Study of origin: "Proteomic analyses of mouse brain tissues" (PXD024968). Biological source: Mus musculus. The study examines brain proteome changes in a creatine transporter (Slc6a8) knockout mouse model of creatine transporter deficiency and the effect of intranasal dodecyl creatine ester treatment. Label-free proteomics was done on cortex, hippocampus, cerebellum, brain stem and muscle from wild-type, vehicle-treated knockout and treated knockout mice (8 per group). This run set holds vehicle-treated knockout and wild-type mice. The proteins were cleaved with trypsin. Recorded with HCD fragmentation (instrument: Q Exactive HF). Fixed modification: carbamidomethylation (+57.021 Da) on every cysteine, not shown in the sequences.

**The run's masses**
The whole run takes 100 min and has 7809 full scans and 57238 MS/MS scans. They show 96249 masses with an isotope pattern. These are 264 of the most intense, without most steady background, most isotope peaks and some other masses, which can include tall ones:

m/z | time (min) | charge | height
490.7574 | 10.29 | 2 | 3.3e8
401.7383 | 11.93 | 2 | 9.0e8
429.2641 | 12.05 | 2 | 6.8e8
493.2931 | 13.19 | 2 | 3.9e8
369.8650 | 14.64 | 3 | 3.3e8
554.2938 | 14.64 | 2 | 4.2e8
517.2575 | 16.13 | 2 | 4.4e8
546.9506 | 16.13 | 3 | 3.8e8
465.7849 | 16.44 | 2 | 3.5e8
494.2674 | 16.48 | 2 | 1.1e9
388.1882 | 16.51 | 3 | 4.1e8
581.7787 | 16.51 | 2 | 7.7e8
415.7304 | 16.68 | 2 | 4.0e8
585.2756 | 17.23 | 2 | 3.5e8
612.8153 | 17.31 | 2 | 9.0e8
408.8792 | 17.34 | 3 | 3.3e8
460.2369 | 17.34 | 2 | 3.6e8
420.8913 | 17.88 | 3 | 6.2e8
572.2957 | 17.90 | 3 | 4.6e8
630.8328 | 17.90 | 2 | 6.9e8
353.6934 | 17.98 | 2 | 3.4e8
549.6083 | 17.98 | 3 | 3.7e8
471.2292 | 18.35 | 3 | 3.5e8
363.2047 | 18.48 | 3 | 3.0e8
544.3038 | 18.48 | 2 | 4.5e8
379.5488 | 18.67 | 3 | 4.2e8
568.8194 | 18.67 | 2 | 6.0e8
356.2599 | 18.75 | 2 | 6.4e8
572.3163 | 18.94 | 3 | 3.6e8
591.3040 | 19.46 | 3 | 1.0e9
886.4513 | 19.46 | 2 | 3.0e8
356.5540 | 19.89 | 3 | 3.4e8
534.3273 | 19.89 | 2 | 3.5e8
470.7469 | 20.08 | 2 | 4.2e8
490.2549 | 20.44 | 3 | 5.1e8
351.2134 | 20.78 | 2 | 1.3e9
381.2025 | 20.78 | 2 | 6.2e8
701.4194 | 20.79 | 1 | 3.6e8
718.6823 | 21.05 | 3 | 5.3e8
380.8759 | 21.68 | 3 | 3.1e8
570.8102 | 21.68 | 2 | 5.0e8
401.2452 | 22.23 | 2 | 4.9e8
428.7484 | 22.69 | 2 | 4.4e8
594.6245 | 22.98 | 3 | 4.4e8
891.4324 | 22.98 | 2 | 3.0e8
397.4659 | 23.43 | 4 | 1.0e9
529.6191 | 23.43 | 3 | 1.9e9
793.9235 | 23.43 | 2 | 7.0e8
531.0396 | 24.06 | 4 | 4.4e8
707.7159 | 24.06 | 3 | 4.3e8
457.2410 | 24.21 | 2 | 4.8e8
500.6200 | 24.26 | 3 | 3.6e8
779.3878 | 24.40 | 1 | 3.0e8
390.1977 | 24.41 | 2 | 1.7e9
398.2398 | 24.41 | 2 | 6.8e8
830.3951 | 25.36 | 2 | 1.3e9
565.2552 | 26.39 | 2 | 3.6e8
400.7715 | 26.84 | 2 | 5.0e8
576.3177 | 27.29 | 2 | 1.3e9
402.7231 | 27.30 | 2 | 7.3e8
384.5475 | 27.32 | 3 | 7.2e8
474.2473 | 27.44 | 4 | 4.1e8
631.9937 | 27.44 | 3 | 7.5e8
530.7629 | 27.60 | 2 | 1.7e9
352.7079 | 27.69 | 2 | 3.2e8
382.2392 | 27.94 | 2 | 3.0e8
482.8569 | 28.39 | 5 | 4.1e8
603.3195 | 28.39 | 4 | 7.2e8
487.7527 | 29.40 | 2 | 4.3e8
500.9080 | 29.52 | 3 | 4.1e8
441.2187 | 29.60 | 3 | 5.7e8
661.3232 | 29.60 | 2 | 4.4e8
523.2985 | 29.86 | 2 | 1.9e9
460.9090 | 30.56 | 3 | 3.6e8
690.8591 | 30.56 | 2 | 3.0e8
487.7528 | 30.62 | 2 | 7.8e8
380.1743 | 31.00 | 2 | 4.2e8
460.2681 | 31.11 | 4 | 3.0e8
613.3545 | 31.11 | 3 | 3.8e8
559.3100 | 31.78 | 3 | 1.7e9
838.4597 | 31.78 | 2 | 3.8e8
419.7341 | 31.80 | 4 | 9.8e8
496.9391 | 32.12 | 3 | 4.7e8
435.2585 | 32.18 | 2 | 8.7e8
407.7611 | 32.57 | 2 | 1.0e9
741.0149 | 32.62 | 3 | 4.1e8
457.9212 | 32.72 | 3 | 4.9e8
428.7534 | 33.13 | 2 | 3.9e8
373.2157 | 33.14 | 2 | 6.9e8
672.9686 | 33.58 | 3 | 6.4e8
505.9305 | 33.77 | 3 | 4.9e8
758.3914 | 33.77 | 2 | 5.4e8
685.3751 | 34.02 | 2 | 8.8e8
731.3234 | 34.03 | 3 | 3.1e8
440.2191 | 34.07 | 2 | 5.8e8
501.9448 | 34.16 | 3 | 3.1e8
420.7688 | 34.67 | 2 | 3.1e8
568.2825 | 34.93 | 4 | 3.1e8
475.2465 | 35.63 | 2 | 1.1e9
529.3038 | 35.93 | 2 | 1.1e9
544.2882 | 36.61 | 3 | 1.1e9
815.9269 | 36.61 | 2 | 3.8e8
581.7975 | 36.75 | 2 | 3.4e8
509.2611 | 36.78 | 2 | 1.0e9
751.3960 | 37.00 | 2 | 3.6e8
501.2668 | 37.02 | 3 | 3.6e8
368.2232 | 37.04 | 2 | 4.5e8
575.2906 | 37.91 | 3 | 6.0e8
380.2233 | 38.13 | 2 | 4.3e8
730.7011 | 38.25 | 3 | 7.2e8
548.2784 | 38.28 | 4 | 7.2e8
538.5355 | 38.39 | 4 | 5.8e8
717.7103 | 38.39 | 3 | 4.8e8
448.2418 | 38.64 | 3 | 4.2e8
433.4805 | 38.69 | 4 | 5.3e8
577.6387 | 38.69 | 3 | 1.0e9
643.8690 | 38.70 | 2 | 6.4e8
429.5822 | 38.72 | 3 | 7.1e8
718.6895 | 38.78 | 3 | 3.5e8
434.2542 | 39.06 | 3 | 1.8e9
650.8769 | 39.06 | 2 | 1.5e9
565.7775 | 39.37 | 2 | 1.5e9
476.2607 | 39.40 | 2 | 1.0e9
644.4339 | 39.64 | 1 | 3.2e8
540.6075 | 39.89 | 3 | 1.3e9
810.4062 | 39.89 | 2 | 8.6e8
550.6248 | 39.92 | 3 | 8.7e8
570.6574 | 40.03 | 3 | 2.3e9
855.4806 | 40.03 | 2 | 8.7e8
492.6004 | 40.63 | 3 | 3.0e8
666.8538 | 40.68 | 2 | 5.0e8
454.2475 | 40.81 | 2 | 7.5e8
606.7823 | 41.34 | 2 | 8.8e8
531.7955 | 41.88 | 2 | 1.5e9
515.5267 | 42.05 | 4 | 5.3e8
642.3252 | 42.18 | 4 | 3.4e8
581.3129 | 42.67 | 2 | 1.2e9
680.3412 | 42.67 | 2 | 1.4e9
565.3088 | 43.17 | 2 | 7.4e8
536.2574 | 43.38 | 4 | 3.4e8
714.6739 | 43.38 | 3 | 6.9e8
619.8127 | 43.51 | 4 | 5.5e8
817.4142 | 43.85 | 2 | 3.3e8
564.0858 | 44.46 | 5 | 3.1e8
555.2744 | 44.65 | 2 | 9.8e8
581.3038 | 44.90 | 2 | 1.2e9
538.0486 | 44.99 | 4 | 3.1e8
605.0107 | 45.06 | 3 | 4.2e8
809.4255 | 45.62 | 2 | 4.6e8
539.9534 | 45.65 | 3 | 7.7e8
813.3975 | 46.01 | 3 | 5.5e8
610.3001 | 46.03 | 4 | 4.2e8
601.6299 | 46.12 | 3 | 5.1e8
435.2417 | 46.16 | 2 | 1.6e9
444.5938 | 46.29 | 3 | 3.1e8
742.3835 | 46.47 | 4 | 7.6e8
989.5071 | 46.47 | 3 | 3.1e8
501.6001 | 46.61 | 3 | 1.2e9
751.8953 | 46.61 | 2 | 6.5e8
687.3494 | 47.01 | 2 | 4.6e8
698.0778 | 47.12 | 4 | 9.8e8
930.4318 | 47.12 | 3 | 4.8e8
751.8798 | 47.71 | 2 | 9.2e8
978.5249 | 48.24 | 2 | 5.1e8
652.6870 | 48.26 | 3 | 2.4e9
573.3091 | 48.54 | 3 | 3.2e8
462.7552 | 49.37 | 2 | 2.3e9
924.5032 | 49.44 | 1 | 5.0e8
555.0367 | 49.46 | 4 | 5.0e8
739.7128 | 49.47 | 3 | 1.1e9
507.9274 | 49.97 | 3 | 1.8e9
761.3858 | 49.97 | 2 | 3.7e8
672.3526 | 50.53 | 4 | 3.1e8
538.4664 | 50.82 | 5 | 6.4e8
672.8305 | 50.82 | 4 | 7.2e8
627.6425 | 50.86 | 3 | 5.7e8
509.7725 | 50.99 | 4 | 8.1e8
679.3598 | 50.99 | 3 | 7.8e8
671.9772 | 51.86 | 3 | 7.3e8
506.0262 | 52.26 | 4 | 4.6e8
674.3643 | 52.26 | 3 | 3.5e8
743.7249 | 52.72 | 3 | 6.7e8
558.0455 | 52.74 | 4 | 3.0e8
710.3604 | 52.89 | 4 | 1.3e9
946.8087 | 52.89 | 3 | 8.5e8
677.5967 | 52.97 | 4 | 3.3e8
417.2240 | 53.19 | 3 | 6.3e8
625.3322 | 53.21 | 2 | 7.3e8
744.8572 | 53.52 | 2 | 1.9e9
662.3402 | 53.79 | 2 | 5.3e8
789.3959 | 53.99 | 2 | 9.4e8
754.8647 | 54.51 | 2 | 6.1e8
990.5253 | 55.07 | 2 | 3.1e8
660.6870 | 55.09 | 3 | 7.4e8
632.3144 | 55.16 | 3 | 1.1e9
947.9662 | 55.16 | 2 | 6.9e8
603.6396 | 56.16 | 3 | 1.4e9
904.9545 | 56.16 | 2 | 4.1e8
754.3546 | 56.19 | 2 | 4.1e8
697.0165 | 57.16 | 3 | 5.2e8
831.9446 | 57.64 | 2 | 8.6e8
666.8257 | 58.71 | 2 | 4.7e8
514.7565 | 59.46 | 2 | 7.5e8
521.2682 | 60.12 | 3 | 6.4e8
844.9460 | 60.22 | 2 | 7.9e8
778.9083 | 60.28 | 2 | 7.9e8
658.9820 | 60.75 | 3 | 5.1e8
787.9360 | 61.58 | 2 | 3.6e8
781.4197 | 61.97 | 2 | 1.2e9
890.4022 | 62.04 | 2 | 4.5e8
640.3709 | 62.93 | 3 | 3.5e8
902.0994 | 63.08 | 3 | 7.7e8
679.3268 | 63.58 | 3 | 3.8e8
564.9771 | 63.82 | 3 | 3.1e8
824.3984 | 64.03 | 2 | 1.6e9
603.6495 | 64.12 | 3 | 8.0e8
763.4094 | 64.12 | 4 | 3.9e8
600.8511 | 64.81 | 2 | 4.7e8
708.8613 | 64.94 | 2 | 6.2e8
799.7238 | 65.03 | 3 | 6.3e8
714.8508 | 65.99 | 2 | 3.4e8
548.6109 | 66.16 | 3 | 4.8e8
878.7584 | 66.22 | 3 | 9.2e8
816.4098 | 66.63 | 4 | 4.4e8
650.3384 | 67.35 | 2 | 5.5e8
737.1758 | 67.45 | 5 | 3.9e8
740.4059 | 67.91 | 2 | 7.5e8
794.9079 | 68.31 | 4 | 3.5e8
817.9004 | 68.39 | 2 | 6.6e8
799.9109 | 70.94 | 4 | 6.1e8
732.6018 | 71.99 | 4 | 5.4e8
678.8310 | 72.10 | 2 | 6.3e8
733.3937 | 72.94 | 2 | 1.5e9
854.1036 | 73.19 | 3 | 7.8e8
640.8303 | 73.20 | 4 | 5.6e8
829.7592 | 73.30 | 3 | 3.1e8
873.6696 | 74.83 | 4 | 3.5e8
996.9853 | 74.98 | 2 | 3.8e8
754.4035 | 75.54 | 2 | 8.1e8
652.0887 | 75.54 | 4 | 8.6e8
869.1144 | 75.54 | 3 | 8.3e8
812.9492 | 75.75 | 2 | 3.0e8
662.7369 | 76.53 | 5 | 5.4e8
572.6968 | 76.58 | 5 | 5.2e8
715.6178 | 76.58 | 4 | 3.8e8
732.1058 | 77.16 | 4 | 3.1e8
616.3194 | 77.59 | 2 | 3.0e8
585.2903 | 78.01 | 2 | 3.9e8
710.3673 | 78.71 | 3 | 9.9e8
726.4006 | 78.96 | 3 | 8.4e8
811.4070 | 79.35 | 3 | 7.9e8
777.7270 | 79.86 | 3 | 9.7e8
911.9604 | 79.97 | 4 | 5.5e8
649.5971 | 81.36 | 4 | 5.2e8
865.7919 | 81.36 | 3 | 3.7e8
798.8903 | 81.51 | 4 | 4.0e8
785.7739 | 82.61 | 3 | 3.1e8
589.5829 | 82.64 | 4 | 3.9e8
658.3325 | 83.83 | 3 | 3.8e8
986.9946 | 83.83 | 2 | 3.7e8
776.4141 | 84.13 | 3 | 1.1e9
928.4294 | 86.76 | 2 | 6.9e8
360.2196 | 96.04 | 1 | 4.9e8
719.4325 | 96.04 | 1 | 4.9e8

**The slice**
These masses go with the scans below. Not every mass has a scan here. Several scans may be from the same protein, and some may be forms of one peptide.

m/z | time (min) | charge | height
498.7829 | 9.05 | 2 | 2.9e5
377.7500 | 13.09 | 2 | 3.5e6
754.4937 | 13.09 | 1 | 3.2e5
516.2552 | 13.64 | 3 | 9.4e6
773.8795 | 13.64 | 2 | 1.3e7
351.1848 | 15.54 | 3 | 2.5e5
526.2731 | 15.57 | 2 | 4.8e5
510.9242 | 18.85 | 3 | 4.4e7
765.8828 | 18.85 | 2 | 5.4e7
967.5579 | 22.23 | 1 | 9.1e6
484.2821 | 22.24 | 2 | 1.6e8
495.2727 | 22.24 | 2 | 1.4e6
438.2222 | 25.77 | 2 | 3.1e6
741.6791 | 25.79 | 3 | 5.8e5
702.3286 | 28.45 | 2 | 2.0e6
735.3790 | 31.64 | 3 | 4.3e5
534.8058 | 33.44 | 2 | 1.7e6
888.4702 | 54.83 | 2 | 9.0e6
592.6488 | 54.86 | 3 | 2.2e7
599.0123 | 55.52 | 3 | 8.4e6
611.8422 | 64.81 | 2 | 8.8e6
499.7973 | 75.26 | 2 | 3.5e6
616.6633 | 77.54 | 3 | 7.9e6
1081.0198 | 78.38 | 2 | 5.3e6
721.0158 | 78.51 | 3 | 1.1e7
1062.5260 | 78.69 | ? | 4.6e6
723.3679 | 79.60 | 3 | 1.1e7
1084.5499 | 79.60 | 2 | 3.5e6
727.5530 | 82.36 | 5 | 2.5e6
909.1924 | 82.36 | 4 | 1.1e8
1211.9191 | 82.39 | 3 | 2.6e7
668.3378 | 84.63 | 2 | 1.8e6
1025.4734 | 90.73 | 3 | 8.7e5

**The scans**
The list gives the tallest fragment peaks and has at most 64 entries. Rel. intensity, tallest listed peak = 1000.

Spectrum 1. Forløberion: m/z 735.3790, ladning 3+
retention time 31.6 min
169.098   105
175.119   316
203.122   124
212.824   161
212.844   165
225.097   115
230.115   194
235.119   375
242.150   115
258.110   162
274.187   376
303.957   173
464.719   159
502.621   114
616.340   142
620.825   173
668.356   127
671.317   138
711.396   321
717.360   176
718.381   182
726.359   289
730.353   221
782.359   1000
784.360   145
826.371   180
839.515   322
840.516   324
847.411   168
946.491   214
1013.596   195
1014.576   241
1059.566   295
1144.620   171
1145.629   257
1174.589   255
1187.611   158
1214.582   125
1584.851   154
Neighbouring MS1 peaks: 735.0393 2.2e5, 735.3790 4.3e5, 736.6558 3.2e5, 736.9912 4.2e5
Possible sequences:
* EIMRHDPHKLVEGCLVGGR with an M+1 precursor: 0.90
Ions assigned:
175.119,y1 +R
718.381,y7
847.411,y8 +E
946.491,y9 +V
1059.566,y10 +L
711.396,y13 2+ +PHK
782.359,b6
620.825,b10-NH3 2+

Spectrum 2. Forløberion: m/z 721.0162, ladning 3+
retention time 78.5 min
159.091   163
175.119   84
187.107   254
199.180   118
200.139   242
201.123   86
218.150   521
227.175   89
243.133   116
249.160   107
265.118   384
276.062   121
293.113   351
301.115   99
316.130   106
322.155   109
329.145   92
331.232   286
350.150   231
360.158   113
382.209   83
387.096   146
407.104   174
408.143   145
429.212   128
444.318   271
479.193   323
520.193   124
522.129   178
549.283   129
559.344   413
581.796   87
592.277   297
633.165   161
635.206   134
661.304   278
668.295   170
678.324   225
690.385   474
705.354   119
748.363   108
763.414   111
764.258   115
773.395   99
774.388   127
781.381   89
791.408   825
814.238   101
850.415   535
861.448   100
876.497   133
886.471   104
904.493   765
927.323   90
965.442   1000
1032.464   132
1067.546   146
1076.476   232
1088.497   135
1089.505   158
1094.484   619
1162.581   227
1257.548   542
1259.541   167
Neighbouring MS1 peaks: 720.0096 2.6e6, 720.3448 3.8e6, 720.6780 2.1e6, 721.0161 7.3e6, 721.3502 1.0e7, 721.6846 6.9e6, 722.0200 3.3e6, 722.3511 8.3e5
Possible sequences:
* AKYWELIYEDCMDLIAK: 0.99
Ions assigned:
218.150,y2 +AK
331.232,y3 +I
444.318,y4 +L
559.344,y5 +D
690.385,y6 +M
850.415,y7 +C
965.442,y8 +D
1094.484,y9 +E
1257.548,y10 +Y
200.139,b2 +AK
549.283,b4 +YW
678.324,b5 +E
791.408,b6 +L
904.493,b7 +I
1067.546,b8 +Y
201.123,y2-NH3
1076.476,y9-H2O
661.304,b5-NH3
773.395,b6-H2O
774.388,b6-NH3
763.414,a6
876.497,a7
199.180,int LI-CO
227.175,int LI
243.133,int EL
265.118,int YE-CO
276.062,int DC
293.113,int YE
316.130,int WE
322.155,int YW-CO
350.150,int YW
360.158,int MDL
407.104,int DCM
408.143,int YED
429.212,int WEL
479.193,int YWE
520.193,int CMDL
522.129,int DCMD
592.277,int YWEL
159.091,Imm-W

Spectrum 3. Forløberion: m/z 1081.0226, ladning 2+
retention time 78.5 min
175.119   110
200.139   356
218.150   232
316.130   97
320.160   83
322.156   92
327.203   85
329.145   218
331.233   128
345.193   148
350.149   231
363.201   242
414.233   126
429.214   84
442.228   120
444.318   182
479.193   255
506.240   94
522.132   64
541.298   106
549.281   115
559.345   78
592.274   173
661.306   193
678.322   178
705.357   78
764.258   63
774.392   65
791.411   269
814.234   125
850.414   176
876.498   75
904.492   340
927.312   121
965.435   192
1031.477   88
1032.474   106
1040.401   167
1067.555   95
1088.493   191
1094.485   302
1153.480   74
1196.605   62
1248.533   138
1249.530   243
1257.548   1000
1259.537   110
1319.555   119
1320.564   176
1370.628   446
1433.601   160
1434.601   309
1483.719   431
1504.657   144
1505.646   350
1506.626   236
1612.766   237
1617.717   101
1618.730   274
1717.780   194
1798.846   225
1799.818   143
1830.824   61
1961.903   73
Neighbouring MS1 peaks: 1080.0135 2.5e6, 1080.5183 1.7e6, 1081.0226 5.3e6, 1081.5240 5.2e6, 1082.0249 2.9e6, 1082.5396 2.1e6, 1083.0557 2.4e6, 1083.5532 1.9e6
The same neutral mass as scan 2, in a different charge state and at about the same time. The peaks in common include scan 2's y2, y3, y4, y5, y7, y8, y9 and y10.
Possible sequences:
* AKYWELIYEDCMDLIAK: 0.99
Ions assigned:
218.150,y2 +AK
331.233,y3 +I
444.318,y4 +L
559.345,y5 +D
850.414,y7 +CM
965.435,y8 +D
1094.485,y9 +E
1257.548,y10 +Y
1370.628,y11 +I
1483.719,y12 +L
1612.766,y13 +E
1798.846,y14 +W
1961.903,y15 +Y
200.139,b2 +AK
363.201,b3 +Y
549.281,b4 +W
678.322,b5 +E
791.411,b6 +L
904.492,b7 +I
1067.555,b8 +Y
1196.605,b9 +E
345.193,b3-H2O
876.498,a7
316.130,int WE
322.156,int YW-CO
350.149,int YW
429.214,int WEL
479.193,int YWE
522.132,int DCMD
592.274,int YWEL
Likely co-fragmented peptide: DVGGIVLANACGPCIGQWDR, 2+, precursor 1079.51. Ions: y1 175.119, b4 329.145, b5 442.228, b6 541.298, y5 661.306, y6 774.392, y8 1031.477, y9 1088.493, y11 1319.555, y12 1433.601, y14 1617.717

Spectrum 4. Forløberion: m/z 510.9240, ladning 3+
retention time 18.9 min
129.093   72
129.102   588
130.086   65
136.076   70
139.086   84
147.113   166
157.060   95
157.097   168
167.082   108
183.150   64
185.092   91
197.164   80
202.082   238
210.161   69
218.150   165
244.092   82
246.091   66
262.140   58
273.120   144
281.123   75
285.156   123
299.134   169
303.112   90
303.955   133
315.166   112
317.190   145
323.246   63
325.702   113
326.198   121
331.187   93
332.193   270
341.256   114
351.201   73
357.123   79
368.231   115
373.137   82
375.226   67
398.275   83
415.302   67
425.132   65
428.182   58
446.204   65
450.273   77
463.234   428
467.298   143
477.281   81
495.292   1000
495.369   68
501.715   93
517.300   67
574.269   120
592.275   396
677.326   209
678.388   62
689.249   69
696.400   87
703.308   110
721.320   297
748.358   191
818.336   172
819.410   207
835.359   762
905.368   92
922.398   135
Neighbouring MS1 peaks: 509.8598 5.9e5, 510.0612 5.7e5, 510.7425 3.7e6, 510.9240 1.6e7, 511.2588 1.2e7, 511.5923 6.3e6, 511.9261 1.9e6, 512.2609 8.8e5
Possible sequences:
* KVLGNPSNEEMNAK: 0.99
Ions assigned:
147.113,y1 +K
218.150,y2 +A
332.193,y3 +N
463.234,y4 +M
592.275,y5 +E
721.320,y6 +E
835.359,y7 +N
922.398,y8 +S
341.256,b3 +KVL
398.275,b4 +G
696.400,b7 +NPS
129.102,y1-H2O
130.086,y1-NH3
315.166,y3-NH3
446.204,y4-NH3
574.269,y5-H2O
703.308,y6-H2O
818.336,y7-NH3
905.368,y8-NH3
501.715,y9-NH3 2+
210.161,b2-H2O
323.246,b3-H2O
495.292,b5-NH3
678.388,b7-H2O
157.097,int PS-CO
167.082,int PS-H2O
185.092,int PS
202.082,int SN
244.092,int NE
246.091,int MN
281.123,int NPS-H2O
285.156,int LGN
299.134,int NPS
373.137,int NEE

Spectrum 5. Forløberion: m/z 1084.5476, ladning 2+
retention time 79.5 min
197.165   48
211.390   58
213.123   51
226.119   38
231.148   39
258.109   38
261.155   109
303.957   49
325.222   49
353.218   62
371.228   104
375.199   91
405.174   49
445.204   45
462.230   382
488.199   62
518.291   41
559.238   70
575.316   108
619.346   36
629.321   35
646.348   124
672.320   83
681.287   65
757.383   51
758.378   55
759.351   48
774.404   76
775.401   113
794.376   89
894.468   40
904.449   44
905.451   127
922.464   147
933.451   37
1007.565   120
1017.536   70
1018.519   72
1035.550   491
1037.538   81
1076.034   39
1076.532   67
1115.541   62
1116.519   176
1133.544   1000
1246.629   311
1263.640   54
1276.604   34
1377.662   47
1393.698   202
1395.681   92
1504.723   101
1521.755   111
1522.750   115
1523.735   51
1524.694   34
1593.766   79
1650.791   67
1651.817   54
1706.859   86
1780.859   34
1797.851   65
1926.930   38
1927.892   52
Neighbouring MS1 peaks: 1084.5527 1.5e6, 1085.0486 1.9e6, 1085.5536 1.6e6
Possible sequences:
* KIEFEQFLPMMQAISNNK: 0.99
Ions assigned:
261.155,y2 +NK
375.199,y3 +N
462.230,y4 +S
575.316,y5 +I
646.348,y6 +A
774.404,y7 +Q
905.451,y8 +M
1133.544,y10 +PM
1246.629,y11 +L
1393.698,y12 +F
1521.755,y13 +Q
1650.791,y14 +E
1797.851,y15 +F
1926.930,y16 +E
371.228,b3 +KIE
518.291,b4 +F
775.401,b6 +EQ
922.464,b7 +F
1035.550,b8 +L
1263.640,b10 +PM
1522.750,b12 +MQ
1593.766,b13 +A
1706.859,b14 +I
445.204,y4-NH3
1115.541,y10-H2O
1116.519,y10-NH3
1780.859,y15-NH3
353.218,b3-H2O
629.321,b5-H2O
757.383,b6-H2O
758.378,b6-NH3
904.449,b7-H2O
1017.536,b8-H2O
1018.519,b8-NH3
1377.662,b11-NH3
1504.723,b12-H2O
894.468,a7
1076.034,parent-NH3 2+
258.109,int EQ
405.174,int FEQ
488.199,int PMMQ
559.238,int PMMQA
672.320,int PMMQAI
1076.532,parent-NH3 2+ isotope

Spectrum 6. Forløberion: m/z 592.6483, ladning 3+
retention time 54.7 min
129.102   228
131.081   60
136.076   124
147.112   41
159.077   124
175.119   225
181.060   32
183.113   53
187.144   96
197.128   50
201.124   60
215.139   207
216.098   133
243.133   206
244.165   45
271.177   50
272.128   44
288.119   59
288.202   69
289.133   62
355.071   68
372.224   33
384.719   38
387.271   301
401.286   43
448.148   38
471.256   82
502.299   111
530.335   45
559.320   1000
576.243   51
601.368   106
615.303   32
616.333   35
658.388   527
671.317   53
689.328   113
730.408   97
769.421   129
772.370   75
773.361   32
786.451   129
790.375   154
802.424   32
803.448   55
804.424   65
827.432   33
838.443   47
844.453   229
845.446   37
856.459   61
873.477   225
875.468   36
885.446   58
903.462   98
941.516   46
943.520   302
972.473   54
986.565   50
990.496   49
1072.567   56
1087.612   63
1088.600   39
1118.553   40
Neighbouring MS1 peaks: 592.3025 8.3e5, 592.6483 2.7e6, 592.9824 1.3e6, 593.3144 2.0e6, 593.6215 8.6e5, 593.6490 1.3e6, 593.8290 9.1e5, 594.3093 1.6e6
Possible sequences:
* TGECKITLSQVGDVLR: 0.99
Ions assigned:
175.119,y1 +R
288.202,y2 +L
387.271,y3 +V
502.299,y4 +D
559.320,y5 +G
658.388,y6 +V
786.451,y7 +Q
873.477,y8 +S
986.565,y9 +L
1087.612,y10 +T
159.077,b2 +TG
288.119,b3 +E
448.148,b4 +C
576.243,b5 +K
689.328,b6 +I
790.375,b7 +T
903.462,b8 +L
990.496,b9 +S
1118.553,b10 +Q
271.177,y2-NH3
769.421,y7-NH3
384.719,y7-H2O 2+
856.459,y8-NH3
671.317,b6-H2O
772.370,b7-H2O
885.446,b8-H2O
972.473,b9-H2O
131.081,a2
875.468,a8
183.113,int LS-H2O
187.144,int IT-CO
197.128,int IT-H2O
201.124,int LS
215.139,int IT
216.098,int SQ
289.133,int CK

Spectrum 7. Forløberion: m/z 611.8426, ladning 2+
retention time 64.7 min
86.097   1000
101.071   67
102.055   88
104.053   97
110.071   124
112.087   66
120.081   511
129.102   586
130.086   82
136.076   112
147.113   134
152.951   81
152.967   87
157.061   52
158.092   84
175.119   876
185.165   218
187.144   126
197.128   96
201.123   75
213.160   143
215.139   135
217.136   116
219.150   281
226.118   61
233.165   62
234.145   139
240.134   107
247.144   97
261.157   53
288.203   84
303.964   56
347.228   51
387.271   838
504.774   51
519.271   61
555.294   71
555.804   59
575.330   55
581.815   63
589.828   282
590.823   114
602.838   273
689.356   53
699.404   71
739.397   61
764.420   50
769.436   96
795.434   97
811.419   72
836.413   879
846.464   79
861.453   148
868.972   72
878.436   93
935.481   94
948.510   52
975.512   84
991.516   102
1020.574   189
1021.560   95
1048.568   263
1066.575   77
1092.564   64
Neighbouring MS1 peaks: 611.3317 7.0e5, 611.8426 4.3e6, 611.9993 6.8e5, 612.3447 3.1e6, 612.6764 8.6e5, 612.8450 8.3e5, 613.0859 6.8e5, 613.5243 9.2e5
Relative to scan 6, this peptide measures about 553.25 Da lighter. Recurring here: that scan's y1, y2 and y3.
Possible sequences:
* ITLSQVGDVLR with a sodium ion in place of a proton (+21.982 Da); the site is not settled: 0.90
Ions assigned:
175.119,y1 +R
288.203,y2 +L
387.271,y3 +V
504.774,y9 2+
555.294,y10 2+ +T
215.139,b2 +IT
699.404,b7
836.413,b8 +D[Cation:Na]
935.481,b9 +V
1048.568,b10 +L
158.092,y1-NH3
878.436,y8-NH3
991.516,y9-NH3
1092.564,y10-NH3
197.128,b2-H2O
187.144,a2
1020.574,a10
602.838,parent-H2O 2+
185.165,int VL-CO
201.123,int LS
213.160,int VL
86.097,Imm-L/I
101.071,Imm-Q
112.087,Imm-R-NH3

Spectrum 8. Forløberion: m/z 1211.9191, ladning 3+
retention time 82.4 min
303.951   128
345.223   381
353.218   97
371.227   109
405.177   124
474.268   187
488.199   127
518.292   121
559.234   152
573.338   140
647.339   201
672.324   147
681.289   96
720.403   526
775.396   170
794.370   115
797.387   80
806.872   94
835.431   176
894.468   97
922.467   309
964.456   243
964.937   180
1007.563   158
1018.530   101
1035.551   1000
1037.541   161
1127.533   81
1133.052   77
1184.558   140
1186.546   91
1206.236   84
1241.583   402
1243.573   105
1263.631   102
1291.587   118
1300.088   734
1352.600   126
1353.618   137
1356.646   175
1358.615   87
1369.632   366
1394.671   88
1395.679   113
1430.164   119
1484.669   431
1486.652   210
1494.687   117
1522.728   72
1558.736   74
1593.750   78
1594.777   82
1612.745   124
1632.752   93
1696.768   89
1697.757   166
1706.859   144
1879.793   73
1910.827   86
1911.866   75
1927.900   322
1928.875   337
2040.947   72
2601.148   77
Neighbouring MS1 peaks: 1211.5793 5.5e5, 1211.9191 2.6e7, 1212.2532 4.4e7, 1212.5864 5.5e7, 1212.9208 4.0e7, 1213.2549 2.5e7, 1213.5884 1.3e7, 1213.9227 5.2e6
Compared with scan 5, the neutral mass is about 1465.65 Da heavier. The peaks in common include that scan's b4, b6, b7, b8, b10, b12, b13 and b14. Moved by the same mass: that scan's y4 to 1927.900 (y17 here), y5 to 2040.947 (y18 here).
Possible sequences:
* KIEFEQFLPMMQAISNNKDQGGYEDFVEGLR: 0.99
Ions assigned:
345.223,y3 +GLR
474.268,y4 +E
573.338,y5 +V
720.403,y6 +F
835.431,y7 +D
964.456,y8 +E
1127.533,y9 +Y
1184.558,y10 +G
1241.583,y11 +G
1369.632,y12 +Q
1484.669,y13 +D
1612.745,y14 +K
806.872,y14 2+
1927.900,y17 +SNN
2040.947,y18 +I
1300.088,y23 2+
1356.646,y24 2+ +L
1430.164,y25 2+ +F
1558.736,y27 2+ +EQ
1696.768,y29 2+ +EF
371.227,b3 +KIE
518.292,b4 +F
647.339,b5 +E
775.396,b6 +Q
922.467,b7 +F
1035.551,b8 +L
1263.631,b10 +PM
1394.671,b11 +M
1522.728,b12 +Q
1593.750,b13 +A
797.387,b13 2+
1706.859,b14 +I
1133.052,b19 2+
1352.600,y12-NH3
1594.777,y14-H2O
1910.827,y17-NH3
1291.587,y23-NH3 2+
353.218,b3-H2O
1018.530,b8-NH3
894.468,a7
1206.236,parent-NH3 3+
405.177,int FEQ
488.199,int PMMQ
559.234,int PMMQA
1395.679,b11 isotope

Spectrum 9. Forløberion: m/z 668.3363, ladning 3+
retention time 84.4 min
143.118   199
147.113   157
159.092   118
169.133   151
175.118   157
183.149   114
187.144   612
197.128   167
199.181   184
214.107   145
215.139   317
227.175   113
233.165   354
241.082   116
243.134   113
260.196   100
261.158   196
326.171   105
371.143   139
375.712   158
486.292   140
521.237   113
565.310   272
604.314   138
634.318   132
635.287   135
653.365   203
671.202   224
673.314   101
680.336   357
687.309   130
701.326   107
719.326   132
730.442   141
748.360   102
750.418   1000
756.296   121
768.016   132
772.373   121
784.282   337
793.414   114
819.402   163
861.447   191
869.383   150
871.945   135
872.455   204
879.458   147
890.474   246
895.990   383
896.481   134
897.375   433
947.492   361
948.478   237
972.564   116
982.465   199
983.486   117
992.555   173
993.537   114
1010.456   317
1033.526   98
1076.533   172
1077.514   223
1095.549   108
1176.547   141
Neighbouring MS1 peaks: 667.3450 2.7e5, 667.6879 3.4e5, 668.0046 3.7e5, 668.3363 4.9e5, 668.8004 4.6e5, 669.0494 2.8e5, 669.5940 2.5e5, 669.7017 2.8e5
Possible sequences:
* M[Oxidation]IDDEVRILISDAYRR with a sodium ion in place of a proton (+21.982 Da); the site is not settled: 0.30
Ions assigned:
175.118,y1 +R
565.310,y4 +AYR
680.336,y5 +D
993.537,y8 +LIS
871.945,y14 2+
897.375,b7
1010.456,b8 +I
197.128,b2-CH4SO
869.383,a7
982.465,a8
872.455,y14 2+ isotope

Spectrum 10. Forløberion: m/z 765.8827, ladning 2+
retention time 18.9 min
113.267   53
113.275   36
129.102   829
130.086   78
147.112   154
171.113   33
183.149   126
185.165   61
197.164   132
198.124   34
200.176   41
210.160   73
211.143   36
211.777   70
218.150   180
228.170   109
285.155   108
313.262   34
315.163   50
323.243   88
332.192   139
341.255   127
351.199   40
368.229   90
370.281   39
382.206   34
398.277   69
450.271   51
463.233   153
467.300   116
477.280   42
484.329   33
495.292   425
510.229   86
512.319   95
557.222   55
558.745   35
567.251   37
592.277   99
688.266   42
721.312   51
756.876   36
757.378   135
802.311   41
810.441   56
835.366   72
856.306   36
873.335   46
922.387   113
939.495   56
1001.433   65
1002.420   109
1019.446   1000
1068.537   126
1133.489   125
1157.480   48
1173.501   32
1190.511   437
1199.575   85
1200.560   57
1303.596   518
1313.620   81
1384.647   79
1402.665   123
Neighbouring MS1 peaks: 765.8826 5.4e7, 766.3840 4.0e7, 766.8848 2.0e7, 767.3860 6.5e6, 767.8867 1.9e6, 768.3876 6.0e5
The same neutral mass as scan 4, at another charge and at about the same time. Recurring here: that scan's y1, y2, y3, y4, y5, y6, y7 and y8.
Possible sequences:
* KVLGNPSNEEMNAK: 0.99
Ions assigned:
147.112,y1 +K
218.150,y2 +A
332.192,y3 +N
463.233,y4 +M
592.277,y5 +E
721.312,y6 +E
835.366,y7 +N
922.387,y8 +S
1019.446,y9 +P
510.229,y9 2+
1133.489,y10 +N
567.251,y10 2+
1190.511,y11 +G
1303.596,y12 +L
1402.665,y13 +V
228.170,b2 +KV
341.255,b3 +L
398.277,b4 +G
512.319,b5 +N
810.441,b8 +PSN
939.495,b9 +E
1068.537,b10 +E
1199.575,b11 +M
1313.620,b12 +N
1384.647,b13 +A
129.102,y1-H2O
130.086,y1-NH3
315.163,y3-NH3
1001.433,y9-H2O
1002.420,y9-NH3
1173.501,y11-NH3
210.160,b2-H2O
211.143,b2-NH3
323.243,b3-H2O
495.292,b5-NH3
200.176,a2
313.262,a3
370.281,a4
756.876,parent-H2O 2+
757.378,parent-NH3 2+
171.113,int LG
285.155,int LGN
382.206,int LGNP
557.222,int PSNEE

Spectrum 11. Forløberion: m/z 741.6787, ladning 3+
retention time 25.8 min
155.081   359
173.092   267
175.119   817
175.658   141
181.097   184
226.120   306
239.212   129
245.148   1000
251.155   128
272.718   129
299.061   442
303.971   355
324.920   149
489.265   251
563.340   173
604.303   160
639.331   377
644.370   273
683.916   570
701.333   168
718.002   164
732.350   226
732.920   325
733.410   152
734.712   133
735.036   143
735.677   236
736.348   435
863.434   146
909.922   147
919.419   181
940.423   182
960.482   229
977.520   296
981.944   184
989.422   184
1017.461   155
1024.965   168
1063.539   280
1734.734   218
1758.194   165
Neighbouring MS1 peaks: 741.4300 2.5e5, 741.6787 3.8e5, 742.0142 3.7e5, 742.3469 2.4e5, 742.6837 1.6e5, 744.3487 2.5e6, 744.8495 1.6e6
Possible sequences:
* ATATACRPCPCPYIDASRR: 0.90
Ions assigned:
175.119,y1 +R
245.148,y4 2+ +ASR
977.520,y8
489.265,y8 2+
718.002,y18 3+
173.092,b2 +AT
732.350,b7
989.422,b9 +PC
1734.734,b15
1024.965,b18 2+ +ASR
863.434,y7-NH3
960.482,y8-NH3
981.944,y16-NH3 2+
1017.461,y17-NH3 2+
155.081,b2-H2O
226.120,b3-H2O
735.677,parent-H2O 3+

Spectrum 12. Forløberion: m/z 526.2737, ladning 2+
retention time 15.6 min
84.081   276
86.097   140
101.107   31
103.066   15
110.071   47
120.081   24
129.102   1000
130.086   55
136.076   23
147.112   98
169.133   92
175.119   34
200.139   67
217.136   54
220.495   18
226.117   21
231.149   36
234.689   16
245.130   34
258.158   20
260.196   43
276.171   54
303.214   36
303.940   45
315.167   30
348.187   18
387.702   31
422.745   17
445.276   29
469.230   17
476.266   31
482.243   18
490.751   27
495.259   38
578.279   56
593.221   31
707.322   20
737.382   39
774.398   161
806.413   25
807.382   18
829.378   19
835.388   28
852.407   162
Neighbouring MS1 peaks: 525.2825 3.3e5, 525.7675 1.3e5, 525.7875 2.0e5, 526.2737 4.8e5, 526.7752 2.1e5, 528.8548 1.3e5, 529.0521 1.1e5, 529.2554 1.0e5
Possible sequences:
* AKDYENAIK: 0.99
Ions assigned:
147.112,y1 +K
260.196,y2 +I
445.276,y4 +NA
737.382,y6 +YE
852.407,y7 +D
490.751,y8 2+ +K
200.139,b2 +AK
315.167,b3 +D
129.102,y1-H2O
130.086,y1-NH3
835.388,y7-NH3
482.243,y8-NH3 2+
84.081,Imm-K-NH3
86.097,Imm-L/I
101.107,Imm-K
136.076,Imm-Y

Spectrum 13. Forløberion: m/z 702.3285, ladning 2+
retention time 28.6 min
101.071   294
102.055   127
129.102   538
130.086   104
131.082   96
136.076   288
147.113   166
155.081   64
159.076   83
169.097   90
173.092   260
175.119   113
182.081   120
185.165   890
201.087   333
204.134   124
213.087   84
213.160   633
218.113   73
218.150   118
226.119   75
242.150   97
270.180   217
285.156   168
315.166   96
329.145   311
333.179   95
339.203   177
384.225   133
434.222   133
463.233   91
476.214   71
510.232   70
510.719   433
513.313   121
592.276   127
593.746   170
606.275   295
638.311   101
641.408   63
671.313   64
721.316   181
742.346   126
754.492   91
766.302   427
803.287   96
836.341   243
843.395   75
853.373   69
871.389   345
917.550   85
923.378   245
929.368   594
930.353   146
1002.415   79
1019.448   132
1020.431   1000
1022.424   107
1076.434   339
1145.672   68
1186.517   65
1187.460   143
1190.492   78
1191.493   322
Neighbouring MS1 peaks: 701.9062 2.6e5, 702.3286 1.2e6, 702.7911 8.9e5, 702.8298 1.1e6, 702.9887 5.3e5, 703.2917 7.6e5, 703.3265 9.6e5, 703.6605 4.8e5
Compared with scan 4, the neutral mass is about 127.11 Da lighter. Recurring here: that scan's y1, y2, y4, y5 and y6.
Possible sequences:
* VLGNPSN[Deamidated]EEMNAK: 0.99
Ions assigned:
147.113,y1 +K
218.150,y2 +A
463.233,y4 +MN
592.276,y5 +E
721.316,y6 +E
836.341,y7 +N[Deamidated]
923.378,y8 +S
1020.431,y9 +P
510.719,y9 2+
1191.493,y11 +GN
213.160,b2 +VL
270.180,b3 +G
384.225,b4 +N
129.102,y1-H2O
130.086,y1-NH3
315.166,y3-NH3
1002.415,y9-H2O
185.165,a2
285.156,int LGN
102.055,Imm-E

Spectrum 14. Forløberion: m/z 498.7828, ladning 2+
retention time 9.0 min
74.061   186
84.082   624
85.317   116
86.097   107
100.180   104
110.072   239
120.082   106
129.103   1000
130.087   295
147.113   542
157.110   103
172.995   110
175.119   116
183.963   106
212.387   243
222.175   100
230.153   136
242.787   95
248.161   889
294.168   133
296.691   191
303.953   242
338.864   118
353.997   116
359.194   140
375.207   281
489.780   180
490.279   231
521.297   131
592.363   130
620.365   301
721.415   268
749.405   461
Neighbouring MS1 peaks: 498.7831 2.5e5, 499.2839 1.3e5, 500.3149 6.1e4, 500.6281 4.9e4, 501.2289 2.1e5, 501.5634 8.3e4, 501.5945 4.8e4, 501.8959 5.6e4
Possible sequences:
* RHGLGVETK: 0.99
Ions assigned:
147.113,y1 +K
248.161,y2 +T
294.168,b2 +RH
521.297,b5 +GLG
620.365,b6 +V
749.405,b7 +E
375.207,b7 2+
129.103,y1-H2O
130.087,y1-NH3
230.153,y2-H2O
359.194,y3-H2O
721.415,a7
489.780,parent-H2O 2+
74.061,Imm-T
84.082,Imm-K-NH3
86.097,Imm-L/I
110.072,Imm-H

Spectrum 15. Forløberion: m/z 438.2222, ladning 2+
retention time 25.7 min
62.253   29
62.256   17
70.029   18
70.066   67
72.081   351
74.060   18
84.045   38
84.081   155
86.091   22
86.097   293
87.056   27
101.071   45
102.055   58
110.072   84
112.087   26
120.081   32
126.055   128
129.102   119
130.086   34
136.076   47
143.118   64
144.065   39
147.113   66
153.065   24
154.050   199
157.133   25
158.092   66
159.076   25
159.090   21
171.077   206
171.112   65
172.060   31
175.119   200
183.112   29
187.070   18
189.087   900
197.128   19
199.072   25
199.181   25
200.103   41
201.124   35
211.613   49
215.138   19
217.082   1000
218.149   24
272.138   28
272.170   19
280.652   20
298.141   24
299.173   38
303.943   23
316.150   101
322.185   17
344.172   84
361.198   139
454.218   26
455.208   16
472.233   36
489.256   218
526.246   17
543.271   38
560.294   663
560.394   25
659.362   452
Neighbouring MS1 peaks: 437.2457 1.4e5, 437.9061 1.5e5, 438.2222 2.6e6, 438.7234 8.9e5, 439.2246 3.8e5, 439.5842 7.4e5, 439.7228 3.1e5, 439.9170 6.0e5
Possible sequences: no confident match

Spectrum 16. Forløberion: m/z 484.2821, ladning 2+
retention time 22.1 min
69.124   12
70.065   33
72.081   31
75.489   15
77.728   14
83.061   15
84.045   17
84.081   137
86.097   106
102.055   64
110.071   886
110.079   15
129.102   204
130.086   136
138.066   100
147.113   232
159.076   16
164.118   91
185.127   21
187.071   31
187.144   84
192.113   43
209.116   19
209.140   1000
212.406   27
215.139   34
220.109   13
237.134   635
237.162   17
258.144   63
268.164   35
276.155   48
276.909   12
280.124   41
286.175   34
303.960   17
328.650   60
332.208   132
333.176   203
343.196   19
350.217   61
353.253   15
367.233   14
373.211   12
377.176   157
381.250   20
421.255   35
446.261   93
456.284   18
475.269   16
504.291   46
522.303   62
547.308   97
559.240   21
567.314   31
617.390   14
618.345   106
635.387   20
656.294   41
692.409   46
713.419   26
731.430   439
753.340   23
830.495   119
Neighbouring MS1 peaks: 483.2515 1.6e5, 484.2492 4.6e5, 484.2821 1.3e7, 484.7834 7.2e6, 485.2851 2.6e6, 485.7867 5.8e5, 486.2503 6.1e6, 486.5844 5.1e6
Possible sequences:
* HVLATLGEK: 0.99
Ions assigned:
147.113,y1 +K
276.155,y2 +E
333.176,y3 +G
446.261,y4 +L
547.308,y5 +T
618.345,y6 +A
731.430,y7 +L
830.495,y8 +V
237.134,b2 +HV
350.217,b3 +L
421.255,b4 +A
522.303,b5 +T
635.387,b6 +L
692.409,b7 +G
129.102,y1-H2O
130.086,y1-NH3
258.144,y2-H2O
713.419,y7-H2O
332.208,b3-H2O
504.291,b5-H2O
209.140,a2
159.076,int GE-CO
185.127,int LA
187.071,int GE
187.144,int TL-CO
215.139,int TL
268.164,int LAT-H2O
286.175,int LAT
343.196,int ATLG
72.081,Imm-V
84.045,Imm-E-H2O
84.081,Imm-K-NH3
86.097,Imm-L/I
102.055,Imm-E
110.071,Imm-H

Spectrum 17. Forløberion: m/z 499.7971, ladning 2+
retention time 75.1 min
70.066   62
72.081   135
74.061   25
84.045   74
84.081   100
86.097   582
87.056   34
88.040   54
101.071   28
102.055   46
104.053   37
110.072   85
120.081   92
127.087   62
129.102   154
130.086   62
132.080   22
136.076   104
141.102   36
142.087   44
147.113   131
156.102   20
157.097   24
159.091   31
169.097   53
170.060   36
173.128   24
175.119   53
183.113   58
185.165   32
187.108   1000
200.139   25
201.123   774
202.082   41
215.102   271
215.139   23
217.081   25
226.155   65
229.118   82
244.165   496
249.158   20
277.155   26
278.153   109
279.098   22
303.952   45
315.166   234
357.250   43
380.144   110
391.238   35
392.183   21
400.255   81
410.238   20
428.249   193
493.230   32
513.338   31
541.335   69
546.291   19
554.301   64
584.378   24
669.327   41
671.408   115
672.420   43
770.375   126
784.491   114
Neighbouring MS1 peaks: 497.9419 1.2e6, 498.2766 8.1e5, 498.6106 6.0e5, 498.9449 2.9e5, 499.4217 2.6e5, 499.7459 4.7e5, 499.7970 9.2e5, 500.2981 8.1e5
Possible sequences:
* DVLSNLIPK: 0.99
Ions assigned:
147.113,y1 +K
244.165,y2 +P
357.250,y3 +I
584.378,y5 +NL
671.408,y6 +S
784.491,y7 +L
215.102,b2 +DV
129.102,y1-H2O
130.086,y1-NH3
226.155,y2-H2O
88.040,a1
187.108,a2
173.128,int LS-CO
183.113,int LS-H2O
201.123,int LS
202.082,int SN
315.166,int LSN
428.249,int LSNL
70.066,Imm-P
72.081,Imm-V
84.081,Imm-K-NH3
86.097,Imm-L/I
87.056,Imm-N

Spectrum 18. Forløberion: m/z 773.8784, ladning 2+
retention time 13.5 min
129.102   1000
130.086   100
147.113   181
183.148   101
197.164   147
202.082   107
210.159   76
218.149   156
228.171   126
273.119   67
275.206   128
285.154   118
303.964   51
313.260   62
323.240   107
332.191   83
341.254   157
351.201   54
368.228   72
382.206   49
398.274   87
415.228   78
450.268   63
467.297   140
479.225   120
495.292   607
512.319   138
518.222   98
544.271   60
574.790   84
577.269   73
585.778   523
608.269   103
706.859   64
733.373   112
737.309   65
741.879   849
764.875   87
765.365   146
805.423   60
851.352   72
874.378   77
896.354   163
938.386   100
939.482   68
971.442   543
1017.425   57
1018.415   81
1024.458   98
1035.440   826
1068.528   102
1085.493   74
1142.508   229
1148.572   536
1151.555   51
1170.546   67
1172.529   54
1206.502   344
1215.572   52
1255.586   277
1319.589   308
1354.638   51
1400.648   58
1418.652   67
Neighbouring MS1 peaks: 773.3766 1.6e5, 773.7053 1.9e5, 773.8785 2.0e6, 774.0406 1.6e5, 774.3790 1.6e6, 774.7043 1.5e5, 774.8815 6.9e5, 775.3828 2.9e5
Against scan 10, the neutral mass is about 15.99 Da heavier. Shared peaks include that scan's b3, b4, b5, b9, b10, y1, y2 and y3. Moved by the same mass: scan 10's b11 to 1215.572, b13 to 1400.648, y4 to 479.225, y5 to 608.269, y6 to 737.309.
Possible sequences:
* KVLGNPSNEEM[Oxidation]NAK: 0.99
Ions assigned:
147.113,y1 +K
218.149,y2 +A
332.191,y3 +N
479.225,y4 +M[Oxidation]
608.269,y5 +E
737.309,y6 +E
851.352,y7 +N
938.386,y8 +S
1035.440,y9 +P
518.222,y9 2+
1206.502,y11 +GN
1319.589,y12 +L
1418.652,y13 +V
228.171,b2 +KV
341.254,b3 +L
398.274,b4 +G
512.319,b5 +N
939.482,b9
1068.528,b10 +E
1215.572,b11 +M[Oxidation]
1400.648,b13 +NA
129.102,y1-H2O
130.086,y1-NH3
415.228,y4-CH4SO
544.271,y5-CH4SO
971.442,y9-CH4SO
1017.425,y9-H2O
1018.415,y9-NH3
1142.508,y11-CH4SO
1255.586,y12-CH4SO
210.159,b2-H2O
323.240,b3-H2O
495.292,b5-NH3
313.260,a3
741.879,parent-CH4SO 2+
764.875,parent-H2O 2+
765.365,parent-NH3 2+
202.082,int SN
285.154,int LGN
382.206,int LGNP

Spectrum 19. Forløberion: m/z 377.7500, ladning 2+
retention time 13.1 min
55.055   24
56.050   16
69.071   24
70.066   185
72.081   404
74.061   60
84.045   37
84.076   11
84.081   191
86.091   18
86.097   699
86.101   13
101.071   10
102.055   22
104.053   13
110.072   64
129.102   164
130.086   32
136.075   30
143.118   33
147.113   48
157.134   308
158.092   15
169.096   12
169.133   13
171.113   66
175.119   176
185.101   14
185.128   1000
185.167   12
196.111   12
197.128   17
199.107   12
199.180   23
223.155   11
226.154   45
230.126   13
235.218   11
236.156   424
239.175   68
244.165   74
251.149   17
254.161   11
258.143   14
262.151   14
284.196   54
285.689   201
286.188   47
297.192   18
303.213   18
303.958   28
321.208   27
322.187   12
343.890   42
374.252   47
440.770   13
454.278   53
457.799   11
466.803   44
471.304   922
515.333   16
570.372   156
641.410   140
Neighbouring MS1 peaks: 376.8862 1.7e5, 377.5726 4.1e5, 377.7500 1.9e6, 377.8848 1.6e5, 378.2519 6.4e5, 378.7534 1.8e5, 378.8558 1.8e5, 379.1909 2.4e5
Possible sequences:
* IAVPAKR: 0.99
Ions assigned:
175.119,y1 +R
303.213,y2 +K
374.252,y3 +A
471.304,y4 +P
236.156,y4 2+
570.372,y5 +V
285.689,y5 2+
641.410,y6 +A
321.208,y6 2+
185.128,b2 +IA
284.196,b3 +V
158.092,y1-NH3
286.188,y2-NH3
454.278,y4-NH3
157.134,a2
143.118,int AV-CO
169.096,int PA
169.133,int VP-CO
171.113,int AV
197.128,int VP
297.192,int PAK
70.066,Imm-P
72.081,Imm-V
84.081,Imm-K-NH3
86.097,Imm-L/I

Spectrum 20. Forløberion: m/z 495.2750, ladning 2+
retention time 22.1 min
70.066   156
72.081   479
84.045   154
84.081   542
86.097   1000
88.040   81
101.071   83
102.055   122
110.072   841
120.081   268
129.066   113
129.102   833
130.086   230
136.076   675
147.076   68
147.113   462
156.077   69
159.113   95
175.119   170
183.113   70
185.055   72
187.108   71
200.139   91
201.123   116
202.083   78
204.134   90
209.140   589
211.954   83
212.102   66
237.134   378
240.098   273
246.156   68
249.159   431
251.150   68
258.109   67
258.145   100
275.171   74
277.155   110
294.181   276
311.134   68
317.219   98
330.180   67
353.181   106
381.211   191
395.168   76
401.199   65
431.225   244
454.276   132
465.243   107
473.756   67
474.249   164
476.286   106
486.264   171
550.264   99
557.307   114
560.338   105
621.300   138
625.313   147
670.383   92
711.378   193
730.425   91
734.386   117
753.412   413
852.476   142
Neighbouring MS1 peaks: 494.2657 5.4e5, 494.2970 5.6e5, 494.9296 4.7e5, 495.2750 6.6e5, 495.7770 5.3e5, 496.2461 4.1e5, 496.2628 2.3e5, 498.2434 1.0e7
Possible sequences:
* HVLATLGEK, carrying a sodium ion in place of a proton (+21.982 Da) at an undetermined site: 0.30
Ions assigned:
147.113,y1 +K
753.412,y7
852.476,y8 +V
237.134,b2 +HV
129.102,y1-H2O
130.086,y1-NH3
209.140,a2
486.264,parent-H2O 2+
72.081,Imm-V
84.081,Imm-K-NH3
86.097,Imm-L/I
110.072,Imm-H

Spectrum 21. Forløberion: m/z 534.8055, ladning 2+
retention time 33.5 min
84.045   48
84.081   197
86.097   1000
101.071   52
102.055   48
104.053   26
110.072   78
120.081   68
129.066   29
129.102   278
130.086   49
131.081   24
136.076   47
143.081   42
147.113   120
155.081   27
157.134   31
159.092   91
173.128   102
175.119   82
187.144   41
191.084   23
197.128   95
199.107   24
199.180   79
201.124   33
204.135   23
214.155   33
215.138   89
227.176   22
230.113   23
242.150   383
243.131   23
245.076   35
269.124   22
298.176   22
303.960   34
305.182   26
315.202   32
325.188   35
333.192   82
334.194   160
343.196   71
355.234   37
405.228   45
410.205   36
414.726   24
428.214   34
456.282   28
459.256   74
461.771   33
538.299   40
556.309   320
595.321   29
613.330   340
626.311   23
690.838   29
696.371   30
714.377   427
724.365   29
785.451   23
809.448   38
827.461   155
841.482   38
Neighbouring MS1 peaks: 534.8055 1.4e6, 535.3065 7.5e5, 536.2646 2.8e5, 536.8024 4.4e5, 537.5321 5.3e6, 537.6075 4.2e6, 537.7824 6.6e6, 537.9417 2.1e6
Possible sequences:
* GAILTGPPGTGK: 0.99
Ions assigned:
147.113,y1 +K
204.135,y2 +G
305.182,y3 +T
459.256,y5 +PG
556.309,y6 +P
613.330,y7 +G
714.377,y8 +T
827.461,y9 +L
129.066,b2 +GA
242.150,b3 +I
355.234,b4 +L
456.282,b5 +T
129.102,y1-H2O
130.086,y1-NH3
538.299,y6-H2O
595.321,y7-H2O
696.371,y8-H2O
809.448,y9-H2O
405.228,y9-H2O 2+
461.771,y10-H2O 2+
101.071,a2
214.155,a3
155.081,int GP
187.144,int LT-CO
197.128,int LT-H2O
199.180,int IL-CO
215.138,int LT
227.176,int IL
410.205,int PPGTG
84.081,Imm-K-NH3
86.097,Imm-L/I

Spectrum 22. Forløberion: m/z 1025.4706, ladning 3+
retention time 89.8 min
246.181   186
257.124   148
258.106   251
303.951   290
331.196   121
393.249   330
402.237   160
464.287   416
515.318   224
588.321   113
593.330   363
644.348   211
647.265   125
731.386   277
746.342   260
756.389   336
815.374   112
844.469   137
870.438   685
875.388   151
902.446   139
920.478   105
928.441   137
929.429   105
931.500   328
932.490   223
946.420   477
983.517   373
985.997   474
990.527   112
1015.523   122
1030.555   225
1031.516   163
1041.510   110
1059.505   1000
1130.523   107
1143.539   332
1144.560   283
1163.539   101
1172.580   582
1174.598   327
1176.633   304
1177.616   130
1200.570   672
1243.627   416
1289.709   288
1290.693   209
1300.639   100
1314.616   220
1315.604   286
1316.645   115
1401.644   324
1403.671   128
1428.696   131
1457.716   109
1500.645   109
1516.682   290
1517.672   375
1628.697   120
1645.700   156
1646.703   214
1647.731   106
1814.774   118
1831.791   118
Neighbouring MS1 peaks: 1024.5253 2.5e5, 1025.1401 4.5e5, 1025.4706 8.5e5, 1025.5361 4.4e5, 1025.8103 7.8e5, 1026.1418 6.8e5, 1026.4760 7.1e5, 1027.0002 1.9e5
Possible sequences:
* MKEEEVEALLAGQEDSN[Deamidated]GCINYEAFVK: 0.80
* MKEEEVEALLAGQEDSNGCINYEAFVK with an M+1 precursor: 0.05
Ions assigned for the leading candidate:
246.181,y2 +VK
393.249,y3 +F
464.287,y4 +A
593.330,y5 +E
756.389,y6 +Y
870.438,y7 +N
983.517,y8 +I
1143.539,y9 +C
1200.570,y10 +G
1315.604,y11 +N[Deamidated]
1517.672,y13 +DS
1646.703,y14 +E
1831.791,y16 +GQ
647.265,b5
746.342,b6 +V
875.388,b7 +E
946.420,b8 +A
1059.505,b9 +L
1172.580,b10 +L
1243.627,b11 +A
1300.639,b12 +G
1428.696,b13 +Q
1500.645,y13-NH3
1628.697,y14-H2O
1814.774,y16-NH3
1041.510,b9-H2O
1031.516,a9
257.124,int AGQ

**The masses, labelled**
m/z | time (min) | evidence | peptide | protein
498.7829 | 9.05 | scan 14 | RHGLGVETK | Jph1
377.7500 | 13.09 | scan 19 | IAVPAKR | Synpo2
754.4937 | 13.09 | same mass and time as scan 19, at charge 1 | IAVPAKR | Synpo2
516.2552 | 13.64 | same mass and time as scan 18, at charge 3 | KVLGNPSNEEM[Oxidation]NAK | Myl1
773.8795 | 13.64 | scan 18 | KVLGNPSNEEM[Oxidation]NAK | Myl1
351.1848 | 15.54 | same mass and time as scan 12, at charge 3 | AKDYENAIK | Ppp5c
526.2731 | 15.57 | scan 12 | AKDYENAIK | Ppp5c
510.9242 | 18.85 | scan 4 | KVLGNPSNEEMNAK | Myl1
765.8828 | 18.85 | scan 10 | KVLGNPSNEEMNAK | Myl1
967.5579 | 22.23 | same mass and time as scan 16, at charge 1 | HVLATLGEK | Myl1 (or a close relative)
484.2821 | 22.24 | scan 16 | HVLATLGEK | Myl1 (or a close relative)
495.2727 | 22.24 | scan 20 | HVLATLGEK plus a sodium ion in place of a proton (+21.982 Da), site not determined (only a guess) | Myl1 (or a close relative), if the peptide is right
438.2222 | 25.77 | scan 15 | unlabelled | -
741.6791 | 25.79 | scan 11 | ATATACRPCPCPYIDASRR | Hspg2
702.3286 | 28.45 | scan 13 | VLGNPSN[Deamidated]EEMNAK | Myl1
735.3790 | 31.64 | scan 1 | EIMRHDPHKLVEGCLVGGR with an M+1 precursor | Ndufv1
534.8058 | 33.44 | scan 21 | GAILTGPPGTGK | Afg3l2
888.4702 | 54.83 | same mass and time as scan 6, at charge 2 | TGECKITLSQVGDVLR | Myl1
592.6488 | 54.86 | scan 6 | TGECKITLSQVGDVLR | Myl1
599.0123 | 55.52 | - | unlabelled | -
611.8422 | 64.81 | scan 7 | ITLSQVGDVLR with a sodium ion in place of a proton (+21.982 Da) (unlocalised) | Myl1
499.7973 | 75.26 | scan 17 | DVLSNLIPK | Cs
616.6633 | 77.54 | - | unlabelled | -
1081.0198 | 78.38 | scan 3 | AKYWELIYEDCMDLIAK | Cs
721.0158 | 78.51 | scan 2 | AKYWELIYEDCMDLIAK | Cs
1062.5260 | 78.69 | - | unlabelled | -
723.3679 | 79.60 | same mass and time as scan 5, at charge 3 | KIEFEQFLPMMQAISNNK | Myl1
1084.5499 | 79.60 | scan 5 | KIEFEQFLPMMQAISNNK | Myl1
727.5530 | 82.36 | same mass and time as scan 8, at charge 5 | KIEFEQFLPMMQAISNNKDQGGYEDFVEGLR | Myl1
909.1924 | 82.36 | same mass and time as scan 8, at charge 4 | KIEFEQFLPMMQAISNNKDQGGYEDFVEGLR | Myl1
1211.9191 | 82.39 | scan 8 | KIEFEQFLPMMQAISNNKDQGGYEDFVEGLR | Myl1
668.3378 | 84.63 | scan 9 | M[Oxidation]IDDEVRILISDAYRR, carrying a sodium ion in place of a proton (+21.982 Da) at an undetermined site (only a guess) | Afg3l2, if the peptide is right
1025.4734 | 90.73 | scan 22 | MKEEEVEALLAGQEDSN[Deamidated]GCINYEAFVK (modification uncertain) | Myl1

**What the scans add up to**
- Scans 2, 3 and 17: 2 peptides of Citrate synthase, mitochondrial (Cs, Q9CZU6). These scans cover residues 35-43 and 192-208 of its 464 residues.
- Scans 4, 5, 6, 7, 8, 10, 13, 16, 18 and 22: 8 peptides of Myosin light chain 1/3, skeletal muscle isoform (Myl1, P05977). These scans cover residues 59-74, 87-131 and 148-183 of its 188 residues. 1 of the peptides could also come from a close relative. Scan 20 may belong here too.